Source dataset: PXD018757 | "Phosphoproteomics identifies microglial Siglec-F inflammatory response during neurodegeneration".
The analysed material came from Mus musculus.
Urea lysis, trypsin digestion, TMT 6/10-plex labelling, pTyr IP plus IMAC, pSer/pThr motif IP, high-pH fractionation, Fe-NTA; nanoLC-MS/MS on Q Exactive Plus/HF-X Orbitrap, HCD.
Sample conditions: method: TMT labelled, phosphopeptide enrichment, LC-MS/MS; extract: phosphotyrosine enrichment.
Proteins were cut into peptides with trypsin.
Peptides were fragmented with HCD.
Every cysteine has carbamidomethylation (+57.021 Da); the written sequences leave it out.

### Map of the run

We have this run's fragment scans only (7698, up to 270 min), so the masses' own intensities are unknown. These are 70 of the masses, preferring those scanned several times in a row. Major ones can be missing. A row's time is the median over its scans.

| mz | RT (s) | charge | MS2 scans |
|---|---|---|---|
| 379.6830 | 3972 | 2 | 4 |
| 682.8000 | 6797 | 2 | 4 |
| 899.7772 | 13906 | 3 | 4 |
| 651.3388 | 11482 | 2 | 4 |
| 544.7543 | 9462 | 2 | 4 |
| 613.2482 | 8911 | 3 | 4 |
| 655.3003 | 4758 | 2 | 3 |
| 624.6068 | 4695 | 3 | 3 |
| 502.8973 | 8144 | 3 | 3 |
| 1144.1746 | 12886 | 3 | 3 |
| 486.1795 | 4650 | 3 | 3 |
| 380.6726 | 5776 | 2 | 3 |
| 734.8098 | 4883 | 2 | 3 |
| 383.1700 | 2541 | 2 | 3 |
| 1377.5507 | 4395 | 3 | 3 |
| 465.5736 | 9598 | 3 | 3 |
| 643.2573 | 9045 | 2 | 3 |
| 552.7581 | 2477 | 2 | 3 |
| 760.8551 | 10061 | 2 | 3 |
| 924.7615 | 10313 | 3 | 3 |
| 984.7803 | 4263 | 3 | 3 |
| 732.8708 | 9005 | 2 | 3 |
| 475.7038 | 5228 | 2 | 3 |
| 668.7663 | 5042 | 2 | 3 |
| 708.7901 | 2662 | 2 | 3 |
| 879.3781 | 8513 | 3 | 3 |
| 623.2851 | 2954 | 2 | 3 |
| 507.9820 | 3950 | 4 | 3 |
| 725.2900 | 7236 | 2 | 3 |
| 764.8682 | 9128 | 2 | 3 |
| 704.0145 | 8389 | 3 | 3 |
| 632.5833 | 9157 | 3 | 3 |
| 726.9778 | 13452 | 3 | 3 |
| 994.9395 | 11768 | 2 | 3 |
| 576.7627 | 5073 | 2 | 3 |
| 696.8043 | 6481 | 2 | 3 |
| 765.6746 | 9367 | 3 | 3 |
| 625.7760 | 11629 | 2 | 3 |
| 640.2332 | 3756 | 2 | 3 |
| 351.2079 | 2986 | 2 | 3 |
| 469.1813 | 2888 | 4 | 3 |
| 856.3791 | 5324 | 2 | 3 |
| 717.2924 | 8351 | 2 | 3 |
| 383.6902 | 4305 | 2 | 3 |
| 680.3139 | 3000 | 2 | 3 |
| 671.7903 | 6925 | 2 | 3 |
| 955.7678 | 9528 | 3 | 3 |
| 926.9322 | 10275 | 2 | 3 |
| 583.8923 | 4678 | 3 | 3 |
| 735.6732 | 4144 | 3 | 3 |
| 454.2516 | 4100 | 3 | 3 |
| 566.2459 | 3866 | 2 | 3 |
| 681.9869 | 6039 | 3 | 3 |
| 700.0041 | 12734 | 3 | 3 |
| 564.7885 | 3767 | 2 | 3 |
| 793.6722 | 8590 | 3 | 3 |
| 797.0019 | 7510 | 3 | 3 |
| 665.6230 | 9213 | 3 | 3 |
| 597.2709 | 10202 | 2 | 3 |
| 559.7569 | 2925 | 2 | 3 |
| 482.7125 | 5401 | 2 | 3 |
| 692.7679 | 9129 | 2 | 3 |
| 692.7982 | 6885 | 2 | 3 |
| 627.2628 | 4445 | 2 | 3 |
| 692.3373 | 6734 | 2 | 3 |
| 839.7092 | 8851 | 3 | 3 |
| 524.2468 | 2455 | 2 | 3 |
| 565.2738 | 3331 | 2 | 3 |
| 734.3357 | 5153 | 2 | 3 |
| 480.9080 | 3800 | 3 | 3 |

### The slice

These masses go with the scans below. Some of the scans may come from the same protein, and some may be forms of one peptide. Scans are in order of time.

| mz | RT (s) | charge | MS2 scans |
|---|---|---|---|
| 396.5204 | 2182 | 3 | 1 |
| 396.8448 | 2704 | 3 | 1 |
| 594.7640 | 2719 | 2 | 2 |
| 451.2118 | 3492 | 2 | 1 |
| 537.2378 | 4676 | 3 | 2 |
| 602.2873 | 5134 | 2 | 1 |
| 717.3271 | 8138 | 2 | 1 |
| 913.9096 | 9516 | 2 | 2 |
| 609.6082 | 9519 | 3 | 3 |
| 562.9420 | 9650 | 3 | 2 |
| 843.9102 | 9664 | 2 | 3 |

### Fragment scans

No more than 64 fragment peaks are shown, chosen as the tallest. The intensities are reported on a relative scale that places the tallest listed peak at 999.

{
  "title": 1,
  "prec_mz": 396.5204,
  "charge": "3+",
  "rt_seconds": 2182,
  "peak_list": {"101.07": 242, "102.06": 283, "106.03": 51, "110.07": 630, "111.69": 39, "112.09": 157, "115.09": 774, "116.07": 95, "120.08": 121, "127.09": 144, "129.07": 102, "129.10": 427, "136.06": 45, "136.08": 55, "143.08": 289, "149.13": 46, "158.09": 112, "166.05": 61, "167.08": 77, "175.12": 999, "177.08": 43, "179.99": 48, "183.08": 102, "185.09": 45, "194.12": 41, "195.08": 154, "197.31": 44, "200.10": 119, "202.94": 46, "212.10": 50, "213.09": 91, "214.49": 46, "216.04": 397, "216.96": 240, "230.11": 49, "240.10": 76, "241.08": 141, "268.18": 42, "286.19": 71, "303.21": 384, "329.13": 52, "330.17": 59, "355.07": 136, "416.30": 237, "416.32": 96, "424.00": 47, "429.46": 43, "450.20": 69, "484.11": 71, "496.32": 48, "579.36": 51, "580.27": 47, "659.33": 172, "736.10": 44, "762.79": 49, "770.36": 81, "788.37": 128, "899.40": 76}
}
Peak assignments: 175.12 y1 +R | 303.21 y2 +K | 416.30 y3 +I | 659.33 y4 +Y(+79.97) | 330.17 y4++ | 788.37 y5 +E | 143.08 b2 +AA | 158.09 y1-NH3 | 286.19 y2-NH3 | 770.36 y5-H2O | 899.40 y6-H2O | 450.20 y6-H2O++ | 115.09 a2 | 200.10 internal-AQ | 101.07 imm(Q) | 102.06 imm(E) | 112.09 imm(R-NH3) | 136.08 imm(Y) | 216.04 imm(Y(ph))
Best candidate: AAQEEY(+79.97)IKR
Chance of being right: 0.99
Protein: Fructose-bisphosphate aldolase A (Aldoa, P05064)

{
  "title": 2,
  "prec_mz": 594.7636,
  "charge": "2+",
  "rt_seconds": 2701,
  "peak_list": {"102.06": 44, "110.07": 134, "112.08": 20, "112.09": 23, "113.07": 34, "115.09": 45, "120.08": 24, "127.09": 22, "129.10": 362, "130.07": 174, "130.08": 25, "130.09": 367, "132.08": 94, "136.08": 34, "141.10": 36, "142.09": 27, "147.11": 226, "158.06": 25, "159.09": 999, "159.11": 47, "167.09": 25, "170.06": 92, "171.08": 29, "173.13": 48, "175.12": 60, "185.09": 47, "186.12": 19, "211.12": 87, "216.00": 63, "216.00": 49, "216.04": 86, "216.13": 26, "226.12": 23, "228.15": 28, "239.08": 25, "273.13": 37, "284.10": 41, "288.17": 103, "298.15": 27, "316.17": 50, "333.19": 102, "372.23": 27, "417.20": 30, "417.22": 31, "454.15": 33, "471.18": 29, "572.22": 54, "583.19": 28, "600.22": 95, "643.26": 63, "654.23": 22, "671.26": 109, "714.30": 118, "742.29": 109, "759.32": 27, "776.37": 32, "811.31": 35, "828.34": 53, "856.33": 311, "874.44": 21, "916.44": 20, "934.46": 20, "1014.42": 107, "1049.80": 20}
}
Peak assignments: 147.11 y1 +K | 333.19 y2 +W | 228.15 b2 +AR | 471.18 b3 +Y(+79.97) | 600.22 b4 +E | 671.26 b5 +A | 742.29 b6 +A | 856.33 b7 +N | 129.10 y1-H2O | 130.09 y1-NH3 | 316.17 y2-NH3 | 211.12 b2-NH3 | 454.15 b3-NH3 | 583.19 b4-NH3 | 654.23 b5-NH3 | 572.22 a4 | 643.26 a5 | 714.30 a6 | 828.34 a7 | 102.06 imm(E) | 112.09 imm(R-NH3) | 136.08 imm(Y) | 159.09 imm(W) | 216.04 imm(Y(ph))
Best candidate: ARY(+79.97)EAANWK
Chance of being right: 0.99
Protein: Proteasome subunit alpha type-6 (Psma6, Q9QUM9)

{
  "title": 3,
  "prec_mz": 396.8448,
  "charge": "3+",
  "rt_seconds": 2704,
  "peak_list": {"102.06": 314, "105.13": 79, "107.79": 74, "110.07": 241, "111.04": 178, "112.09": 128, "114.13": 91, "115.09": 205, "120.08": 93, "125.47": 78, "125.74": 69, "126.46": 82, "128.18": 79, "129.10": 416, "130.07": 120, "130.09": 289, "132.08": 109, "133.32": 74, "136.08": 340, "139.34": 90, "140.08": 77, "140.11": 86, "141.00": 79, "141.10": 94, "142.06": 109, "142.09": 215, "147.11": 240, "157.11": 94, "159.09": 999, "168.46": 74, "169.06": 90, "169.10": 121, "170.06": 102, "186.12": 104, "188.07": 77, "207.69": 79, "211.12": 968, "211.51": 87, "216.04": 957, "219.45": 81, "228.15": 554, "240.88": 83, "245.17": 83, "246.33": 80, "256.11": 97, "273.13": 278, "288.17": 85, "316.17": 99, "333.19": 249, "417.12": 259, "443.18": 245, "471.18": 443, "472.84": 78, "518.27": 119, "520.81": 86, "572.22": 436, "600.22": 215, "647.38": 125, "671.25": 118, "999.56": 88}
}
The same neutral mass as scan 2, in a different charge state and at about the same time. Recurring here: that scan's b2, b3, b4, b5, y1 and y2.
Peak assignments: 147.11 y1 +K | 333.19 y2 +W | 518.27 y4 +AN | 228.15 b2 +AR | 471.18 b3 +Y(+79.97) | 600.22 b4 +E | 671.25 b5 +A | 129.10 y1-H2O | 130.09 y1-NH3 | 316.17 y2-NH3 | 211.12 b2-NH3 | 443.18 a3 | 572.22 a4 | 102.06 imm(E) | 112.09 imm(R-NH3) | 136.08 imm(Y) | 159.09 imm(W) | 216.04 imm(Y(ph))
Best candidate: ARY(+79.97)EAANWK
Chance of being right: 0.99
Protein: Proteasome subunit alpha type-6 (Psma6, Q9QUM9)

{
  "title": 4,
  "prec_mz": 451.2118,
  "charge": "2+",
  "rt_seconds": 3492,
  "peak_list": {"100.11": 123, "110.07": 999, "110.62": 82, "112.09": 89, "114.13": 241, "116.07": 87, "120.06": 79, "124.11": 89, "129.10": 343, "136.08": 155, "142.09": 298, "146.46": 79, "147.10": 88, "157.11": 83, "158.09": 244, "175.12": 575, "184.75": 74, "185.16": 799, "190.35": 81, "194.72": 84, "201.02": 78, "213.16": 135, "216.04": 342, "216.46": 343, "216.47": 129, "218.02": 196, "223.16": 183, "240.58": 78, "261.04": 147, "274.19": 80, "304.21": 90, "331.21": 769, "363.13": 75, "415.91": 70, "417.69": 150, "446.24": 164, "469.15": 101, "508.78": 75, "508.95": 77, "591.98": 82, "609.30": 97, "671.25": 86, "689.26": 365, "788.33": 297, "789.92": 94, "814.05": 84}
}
Peak assignments: 175.12 y1 +R | 274.19 y2 +V | 331.21 y3 +G | 446.24 y4 +D | 689.26 y5 +Y(+79.97) | 788.33 y6 +V | 213.16 b2 +LV | 157.11 y1-H2O | 158.09 y1-NH3 | 671.25 y5-H2O | 185.16 a2 | 112.09 imm(R-NH3) | 136.08 imm(Y) | 216.04 imm(Y(ph))
Best candidate: LVY(+79.97)DGVR
Chance of being right: 0.99
Protein: Catenin alpha-2 (Ctnna2, Q61301)

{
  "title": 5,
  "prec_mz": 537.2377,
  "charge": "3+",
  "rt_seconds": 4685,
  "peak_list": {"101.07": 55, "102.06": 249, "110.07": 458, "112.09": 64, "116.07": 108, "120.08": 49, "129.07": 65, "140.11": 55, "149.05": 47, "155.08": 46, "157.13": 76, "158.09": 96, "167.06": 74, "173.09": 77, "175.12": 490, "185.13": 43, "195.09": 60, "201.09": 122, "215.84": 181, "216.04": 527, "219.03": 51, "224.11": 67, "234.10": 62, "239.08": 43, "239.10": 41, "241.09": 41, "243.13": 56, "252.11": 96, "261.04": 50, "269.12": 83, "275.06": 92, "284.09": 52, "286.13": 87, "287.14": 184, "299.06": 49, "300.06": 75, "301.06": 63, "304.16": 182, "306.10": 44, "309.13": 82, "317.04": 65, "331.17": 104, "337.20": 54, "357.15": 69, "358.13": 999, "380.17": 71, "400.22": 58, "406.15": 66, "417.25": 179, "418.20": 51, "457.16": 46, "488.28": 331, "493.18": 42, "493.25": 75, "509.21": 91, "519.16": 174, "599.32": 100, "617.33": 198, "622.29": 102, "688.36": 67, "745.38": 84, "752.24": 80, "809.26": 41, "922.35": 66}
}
Peak assignments: 175.12 y1 +R | 304.16 y2 +E | 417.25 y3 +L | 488.28 y4 +A | 617.33 y5 +E | 688.36 y6 +A | 745.38 y7 +G | 493.25 b6 | 622.29 b7 +E | 922.35 b9 +Y(+79.97)G | 158.09 y1-NH3 | 287.14 y2-NH3 | 400.22 y3-NH3 | 599.32 y5-H2O | 252.11 internal-GGH | 102.06 imm(E) | 110.07 imm(H) | 112.09 imm(R-NH3) | 216.04 imm(Y(ph))
Best candidate: VGGHAAEY(+79.97)GAEALER
Chance of being right: 0.80
Other contenders: IGGHGAEY(+79.97)GAEALER (0.10)
More than one peptide fits the precursor and some of the fragments.

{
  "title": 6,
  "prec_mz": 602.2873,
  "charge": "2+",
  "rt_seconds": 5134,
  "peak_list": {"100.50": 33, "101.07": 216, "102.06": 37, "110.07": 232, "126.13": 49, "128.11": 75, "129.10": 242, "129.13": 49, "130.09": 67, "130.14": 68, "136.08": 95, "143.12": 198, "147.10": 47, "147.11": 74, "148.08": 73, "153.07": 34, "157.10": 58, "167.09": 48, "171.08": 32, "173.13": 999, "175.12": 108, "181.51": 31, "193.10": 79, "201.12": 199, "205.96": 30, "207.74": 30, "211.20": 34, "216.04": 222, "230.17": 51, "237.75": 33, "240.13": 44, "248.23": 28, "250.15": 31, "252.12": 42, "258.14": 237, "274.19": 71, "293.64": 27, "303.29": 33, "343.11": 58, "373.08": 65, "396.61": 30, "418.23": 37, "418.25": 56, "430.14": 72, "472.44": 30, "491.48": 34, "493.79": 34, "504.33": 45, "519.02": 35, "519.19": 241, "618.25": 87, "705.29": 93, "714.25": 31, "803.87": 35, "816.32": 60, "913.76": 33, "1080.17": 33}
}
Peak assignments: 147.11 y1 +K | 519.19 y3 +Y(+79.97)E | 618.25 y4 +V | 705.29 y5 +S | 201.12 b2 +TV | 258.14 b3 +G | 129.10 y1-H2O | 130.09 y1-NH3 | 816.32 y6-NH3 | 240.13 b3-H2O | 173.13 a2 | 157.10 internal-VG | 343.11 internal-VY(+79.97) | 373.08 internal-Y(+79.97)E | 430.14 internal-SVY(+79.97) | 101.07 imm(Q) | 102.06 imm(E) | 136.08 imm(Y) | 216.04 imm(Y(ph))
Best candidate: TVGLQSVY(+79.97)EK
Chance of being right: 0.99
Protein: Protocadherin-8 (Pcdh8, Q7TSK3)

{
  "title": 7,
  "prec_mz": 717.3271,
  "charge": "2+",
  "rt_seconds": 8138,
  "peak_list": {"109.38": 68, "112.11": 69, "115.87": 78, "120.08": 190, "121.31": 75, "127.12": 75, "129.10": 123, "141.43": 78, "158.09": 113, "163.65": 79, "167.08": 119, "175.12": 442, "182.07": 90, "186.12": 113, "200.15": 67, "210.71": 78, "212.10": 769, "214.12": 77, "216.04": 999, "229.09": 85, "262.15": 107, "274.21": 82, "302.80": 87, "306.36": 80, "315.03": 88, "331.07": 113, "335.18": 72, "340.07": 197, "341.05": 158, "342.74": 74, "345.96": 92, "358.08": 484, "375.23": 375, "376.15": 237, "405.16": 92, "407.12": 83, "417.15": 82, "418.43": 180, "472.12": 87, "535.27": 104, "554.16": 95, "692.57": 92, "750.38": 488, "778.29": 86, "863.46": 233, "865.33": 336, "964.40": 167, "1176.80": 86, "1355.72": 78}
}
Peak assignments: 175.12 y1 +R | 262.15 y2 +S | 375.23 y3 +I | 750.38 y6 +PYD | 863.46 y7 +L | 358.08 b2 +Y(+79.97)N | 472.12 b3 +N | 158.09 y1-NH3 | 340.07 b2-H2O | 341.05 b2-NH3 | 554.16 b4-NH3 | 216.04 a1 | 186.12 internal-NV-CO | 214.12 internal-NV | 229.09 internal-NN | 376.15 internal-PYD
Best candidate: Y(+79.97)NNVLPYDISR
Chance of being right: 0.98
Protein: Receptor-type tyrosine-protein phosphatase eta (Ptprj, Q64455)

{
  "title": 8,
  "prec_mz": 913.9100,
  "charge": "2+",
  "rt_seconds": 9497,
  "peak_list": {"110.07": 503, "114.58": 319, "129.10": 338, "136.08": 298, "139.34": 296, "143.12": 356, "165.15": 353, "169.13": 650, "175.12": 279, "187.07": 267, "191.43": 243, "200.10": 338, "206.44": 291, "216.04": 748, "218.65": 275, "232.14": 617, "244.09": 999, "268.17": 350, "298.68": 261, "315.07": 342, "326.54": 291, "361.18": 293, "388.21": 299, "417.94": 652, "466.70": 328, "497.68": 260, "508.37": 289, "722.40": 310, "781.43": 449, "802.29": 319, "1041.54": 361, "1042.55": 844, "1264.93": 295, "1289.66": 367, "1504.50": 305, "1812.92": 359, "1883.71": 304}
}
Peak assignments: 175.12 y1 +R | 232.14 y2 +G | 361.18 y3 +E | 781.43 y7 | 1041.54 y9 +PY | 187.07 b2 +GE | 244.09 b3 +G | 110.07 imm(H) | 136.08 imm(Y) | 216.04 imm(Y(ph))
Best candidate: GEGLY(+79.97)ADPYGLLHEGR
Chance of being right: 0.90
Protein: SRC kinase signaling inhibitor 1 (Srcin1, Q9QWI6)

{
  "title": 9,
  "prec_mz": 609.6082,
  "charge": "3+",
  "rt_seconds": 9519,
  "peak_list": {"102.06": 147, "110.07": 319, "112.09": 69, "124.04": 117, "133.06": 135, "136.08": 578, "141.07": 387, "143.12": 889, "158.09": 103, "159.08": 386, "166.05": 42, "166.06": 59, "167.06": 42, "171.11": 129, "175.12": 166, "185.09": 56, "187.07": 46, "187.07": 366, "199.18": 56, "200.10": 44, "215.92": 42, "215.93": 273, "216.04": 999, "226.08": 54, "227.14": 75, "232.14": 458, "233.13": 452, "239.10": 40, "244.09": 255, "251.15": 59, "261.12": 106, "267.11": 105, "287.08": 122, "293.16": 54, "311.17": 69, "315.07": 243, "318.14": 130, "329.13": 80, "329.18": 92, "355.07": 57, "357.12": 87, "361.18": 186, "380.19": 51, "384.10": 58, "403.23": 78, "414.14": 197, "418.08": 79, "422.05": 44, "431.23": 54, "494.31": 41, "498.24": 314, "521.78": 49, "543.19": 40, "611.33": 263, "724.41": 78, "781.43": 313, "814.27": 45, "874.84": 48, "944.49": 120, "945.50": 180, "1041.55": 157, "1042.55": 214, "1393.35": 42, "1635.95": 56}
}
Same neutral mass as scan 8, in a different charge state and at about the same time. The peaks in common include that scan's b2, b3, y1, y2, y3, y7 and y9.
Peak assignments: 175.12 y1 +R | 232.14 y2 +G | 361.18 y3 +E | 498.24 y4 +H | 611.33 y5 +L | 724.41 y6 +L | 781.43 y7 +G | 944.49 y8 +Y | 1041.55 y9 +P | 187.07 b2 +GE | 244.09 b3 +G | 158.09 y1-NH3 | 226.08 b3-H2O | 159.08 a2 | 318.14 internal-PYG | 380.19 internal-LHE | 414.14 internal-GLY(+79.97) | 431.23 internal-PYGL | 543.19 internal-EGLY(+79.97) | 102.06 imm(E) | 110.07 imm(H) | 112.09 imm(R-NH3) | 136.08 imm(Y) | 216.04 imm(Y(ph))
Best candidate: GEGLY(+79.97)ADPYGLLHEGR
Chance of being right: 0.99
Protein: SRC kinase signaling inhibitor 1 (Srcin1, Q9QWI6)

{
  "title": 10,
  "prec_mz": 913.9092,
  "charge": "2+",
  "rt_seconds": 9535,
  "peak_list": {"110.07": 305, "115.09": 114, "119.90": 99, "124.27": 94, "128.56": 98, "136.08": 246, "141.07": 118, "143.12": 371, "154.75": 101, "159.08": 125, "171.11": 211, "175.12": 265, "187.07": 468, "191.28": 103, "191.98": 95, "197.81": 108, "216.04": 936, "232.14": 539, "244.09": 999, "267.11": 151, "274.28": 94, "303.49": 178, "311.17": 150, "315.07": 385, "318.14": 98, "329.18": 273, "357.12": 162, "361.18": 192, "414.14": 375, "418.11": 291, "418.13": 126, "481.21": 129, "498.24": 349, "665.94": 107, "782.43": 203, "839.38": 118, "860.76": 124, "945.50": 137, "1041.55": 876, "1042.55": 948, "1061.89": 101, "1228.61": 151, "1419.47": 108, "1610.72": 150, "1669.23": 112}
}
Same neutral mass as scan 9, at another charge and at about the same time. Shared peaks include scan 9's b2, b3, y1, y2, y3, y4 and y9.
Peak assignments: 175.12 y1 +R | 232.14 y2 +G | 361.18 y3 +E | 498.24 y4 +H | 1041.55 y9 | 187.07 b2 +GE | 244.09 b3 +G | 481.21 y4-NH3 | 159.08 a2 | 318.14 internal-PYG | 414.14 internal-GLY(+79.97) | 110.07 imm(H) | 136.08 imm(Y) | 216.04 imm(Y(ph)) | 1042.55 y9 M+1
Best candidate: GEGLY(+79.97)ADPYGLLHEGR
Chance of being right: 0.90
Protein: SRC kinase signaling inhibitor 1 (Srcin1, Q9QWI6)

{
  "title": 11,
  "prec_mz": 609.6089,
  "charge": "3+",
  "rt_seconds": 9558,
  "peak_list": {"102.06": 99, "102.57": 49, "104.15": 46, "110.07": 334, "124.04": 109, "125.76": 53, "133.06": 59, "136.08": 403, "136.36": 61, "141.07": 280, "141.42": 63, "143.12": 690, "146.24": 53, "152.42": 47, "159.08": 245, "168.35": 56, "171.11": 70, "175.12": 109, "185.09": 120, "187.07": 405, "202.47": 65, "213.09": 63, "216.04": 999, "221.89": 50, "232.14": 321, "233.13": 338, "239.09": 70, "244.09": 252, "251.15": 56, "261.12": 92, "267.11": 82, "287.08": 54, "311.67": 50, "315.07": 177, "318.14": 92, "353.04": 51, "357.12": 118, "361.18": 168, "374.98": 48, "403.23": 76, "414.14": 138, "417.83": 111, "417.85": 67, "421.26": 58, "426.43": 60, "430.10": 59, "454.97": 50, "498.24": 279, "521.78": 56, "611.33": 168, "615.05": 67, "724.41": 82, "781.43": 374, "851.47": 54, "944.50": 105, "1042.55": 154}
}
The same neutral mass as scan 8, in a different charge state. Shared peaks include that scan's b2, b3, y1, y2, y3 and y7.
Peak assignments: 175.12 y1 +R | 232.14 y2 +G | 361.18 y3 +E | 498.24 y4 +H | 611.33 y5 +L | 724.41 y6 +L | 781.43 y7 +G | 944.50 y8 +Y | 187.07 b2 +GE | 244.09 b3 +G | 159.08 a2 | 318.14 internal-PYG | 414.14 internal-GLY(+79.97) | 421.26 internal-GLLH | 430.10 internal-Y(+79.97)AD | 102.06 imm(E) | 110.07 imm(H) | 136.08 imm(Y) | 216.04 imm(Y(ph))
Best candidate: GEGLY(+79.97)ADPYGLLHEGR
Chance of being right: 0.98
Protein: SRC kinase signaling inhibitor 1 (Srcin1, Q9QWI6)

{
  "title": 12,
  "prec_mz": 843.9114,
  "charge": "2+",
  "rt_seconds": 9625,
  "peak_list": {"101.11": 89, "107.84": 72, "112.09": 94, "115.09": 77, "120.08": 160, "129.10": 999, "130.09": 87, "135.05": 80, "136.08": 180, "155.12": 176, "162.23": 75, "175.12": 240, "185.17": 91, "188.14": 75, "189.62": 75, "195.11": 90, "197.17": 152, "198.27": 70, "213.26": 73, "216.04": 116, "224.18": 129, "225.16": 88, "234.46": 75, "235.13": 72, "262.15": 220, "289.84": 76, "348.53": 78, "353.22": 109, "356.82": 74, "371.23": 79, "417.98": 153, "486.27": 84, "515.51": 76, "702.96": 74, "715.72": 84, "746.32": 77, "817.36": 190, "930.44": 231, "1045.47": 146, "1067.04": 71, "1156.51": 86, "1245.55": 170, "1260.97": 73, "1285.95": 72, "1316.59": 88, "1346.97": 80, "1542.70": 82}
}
Peak assignments: 175.12 y1 +R | 262.15 y2 +S | 746.32 y5 +Y(+79.97)QL | 817.36 y6 +A | 930.44 y7 +I | 1045.47 y8 +D | 1245.55 y10 +AE | 1316.59 y11 +A | 371.23 b3 +KLE | 486.27 y4-NH3 | 1156.51 y9-H2O | 224.18 b2-H2O | 225.16 b2-NH3 | 353.22 b3-H2O | 101.11 a1 | 112.09 imm(R-NH3) | 136.08 imm(Y) | 216.04 imm(Y(ph))
Best candidate: KLEAAEDIAY(+79.97)QLSR
Chance of being right: 0.99
Protein: Prohibitin 1 (Phb1, P67778)

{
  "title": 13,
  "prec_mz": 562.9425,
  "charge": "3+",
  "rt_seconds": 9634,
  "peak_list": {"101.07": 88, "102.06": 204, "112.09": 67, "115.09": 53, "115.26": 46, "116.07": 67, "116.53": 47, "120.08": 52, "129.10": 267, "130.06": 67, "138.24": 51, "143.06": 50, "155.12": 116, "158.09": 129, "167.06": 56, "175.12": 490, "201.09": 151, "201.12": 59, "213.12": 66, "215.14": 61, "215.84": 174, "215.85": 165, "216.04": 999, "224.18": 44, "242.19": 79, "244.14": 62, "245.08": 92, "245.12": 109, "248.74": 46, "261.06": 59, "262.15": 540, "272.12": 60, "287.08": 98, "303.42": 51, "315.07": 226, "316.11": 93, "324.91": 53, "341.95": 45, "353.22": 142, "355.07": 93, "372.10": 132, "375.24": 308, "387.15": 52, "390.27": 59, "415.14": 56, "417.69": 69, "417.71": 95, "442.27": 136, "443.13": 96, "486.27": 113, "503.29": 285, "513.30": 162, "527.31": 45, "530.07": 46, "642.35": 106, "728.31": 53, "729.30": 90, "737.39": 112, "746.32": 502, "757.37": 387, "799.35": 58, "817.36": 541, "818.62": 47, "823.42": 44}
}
The same neutral mass as scan 12, in a different charge state and at about the same time. Shared peaks include that scan's y1, y2, y5 and y6.
Peak assignments: 175.12 y1 +R | 262.15 y2 +S | 375.24 y3 +L | 503.29 y4 +Q | 746.32 y5 +Y(+79.97) | 817.36 y6 +A | 242.19 b2 +KL | 442.27 b4 +EA | 513.30 b5 +A | 642.35 b6 +E | 757.37 b7 +D | 158.09 y1-NH3 | 244.14 y2-H2O | 245.12 y2-NH3 | 486.27 y4-NH3 | 728.31 y5-H2O | 729.30 y5-NH3 | 799.35 y6-H2O | 224.18 b2-H2O | 353.22 b3-H2O | 213.12 b4-NH3++ | 201.09 internal-EA | 201.12 internal-LS | 245.08 internal-ED | 272.12 internal-EAA | 287.08 internal-AY(+79.97)-CO | 315.07 internal-AY(+79.97) | 316.11 internal-AED | 372.10 internal-Y(+79.97)Q | 387.15 internal-AAED | 443.13 internal-AY(+79.97)Q | 101.07 imm(Q) | 102.06 imm(E) | 112.09 imm(R-NH3) | 216.04 imm(Y(ph))
Best candidate: KLEAAEDIAY(+79.97)QLSR
Chance of being right: 0.99
Protein: Prohibitin 1 (Phb1, P67778)

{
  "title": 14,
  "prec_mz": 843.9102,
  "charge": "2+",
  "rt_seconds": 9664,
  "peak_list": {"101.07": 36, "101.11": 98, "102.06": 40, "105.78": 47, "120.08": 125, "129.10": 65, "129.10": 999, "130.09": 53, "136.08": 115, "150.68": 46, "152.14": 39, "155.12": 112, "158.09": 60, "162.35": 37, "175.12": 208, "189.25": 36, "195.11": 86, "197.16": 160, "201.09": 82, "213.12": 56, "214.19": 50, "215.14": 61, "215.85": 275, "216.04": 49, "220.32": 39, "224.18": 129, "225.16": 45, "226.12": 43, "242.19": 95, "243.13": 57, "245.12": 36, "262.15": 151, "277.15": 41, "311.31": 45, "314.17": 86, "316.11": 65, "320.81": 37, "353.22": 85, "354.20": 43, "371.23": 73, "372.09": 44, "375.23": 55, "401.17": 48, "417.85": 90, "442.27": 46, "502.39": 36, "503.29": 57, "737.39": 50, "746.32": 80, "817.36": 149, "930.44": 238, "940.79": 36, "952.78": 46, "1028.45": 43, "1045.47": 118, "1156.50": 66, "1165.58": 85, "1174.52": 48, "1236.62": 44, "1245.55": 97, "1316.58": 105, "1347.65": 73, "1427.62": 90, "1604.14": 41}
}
Same neutral mass as scan 13, in a different charge state. Recurring here: scan 13's b2, b4, y1, y2, y3, y4, y5 and y6.
Peak assignments: 175.12 y1 +R | 262.15 y2 +S | 375.23 y3 +L | 503.29 y4 +Q | 746.32 y5 +Y(+79.97) | 817.36 y6 +A | 930.44 y7 +I | 1045.47 y8 +D | 1174.52 y9 +E | 1245.55 y10 +A | 1316.58 y11 +A | 242.19 b2 +KL | 371.23 b3 +E | 442.27 b4 +A | 158.09 y1-NH3 | 245.12 y2-NH3 | 1028.45 y8-NH3 | 1156.50 y9-H2O | 1427.62 y12-H2O | 224.18 b2-H2O | 225.16 b2-NH3 | 353.22 b3-H2O | 354.20 b3-NH3 | 101.11 a1 | 214.19 a2 | 201.09 internal-EA | 215.14 internal-LE-CO | 243.13 internal-LE | 314.17 internal-LEA | 316.11 internal-AED | 372.09 internal-Y(+79.97)Q | 401.17 internal-EAAE | 101.07 imm(Q) | 102.06 imm(E) | 136.08 imm(Y) | 216.04 imm(Y(ph))
Best candidate: KLEAAEDIAY(+79.97)QLSR
Chance of being right: 0.99
Protein: Prohibitin 1 (Phb1, P67778)

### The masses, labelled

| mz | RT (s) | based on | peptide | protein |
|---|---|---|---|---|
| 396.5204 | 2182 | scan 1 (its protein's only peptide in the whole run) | AAQEEY(+79.97)IKR | Aldoa (rests on one peptide) |
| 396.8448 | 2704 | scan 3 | ARY(+79.97)EAANWK | Psma6 |
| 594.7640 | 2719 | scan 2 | ARY(+79.97)EAANWK | Psma6 |
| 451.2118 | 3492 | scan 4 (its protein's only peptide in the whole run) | LVY(+79.97)DGVR | Ctnna2 (rests on one peptide) |
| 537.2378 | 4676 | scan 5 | VGGHAAEY(+79.97)GAEALER (uncertain) | - |
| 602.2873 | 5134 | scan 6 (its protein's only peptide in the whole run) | TVGLQSVY(+79.97)EK | Pcdh8 (rests on one peptide) |
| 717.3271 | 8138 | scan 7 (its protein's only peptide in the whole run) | Y(+79.97)NNVLPYDISR | Ptprj (rests on one peptide) |
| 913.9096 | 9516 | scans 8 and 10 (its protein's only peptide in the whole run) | GEGLY(+79.97)ADPYGLLHEGR | Srcin1 (rests on one peptide) |
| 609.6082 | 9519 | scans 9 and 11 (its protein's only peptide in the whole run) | GEGLY(+79.97)ADPYGLLHEGR | Srcin1 (rests on one peptide) |
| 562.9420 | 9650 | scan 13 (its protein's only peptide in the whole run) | KLEAAEDIAY(+79.97)QLSR | Phb1 (rests on one peptide) |
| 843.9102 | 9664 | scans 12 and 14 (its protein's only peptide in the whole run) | KLEAAEDIAY(+79.97)QLSR | Phb1 (rests on one peptide) |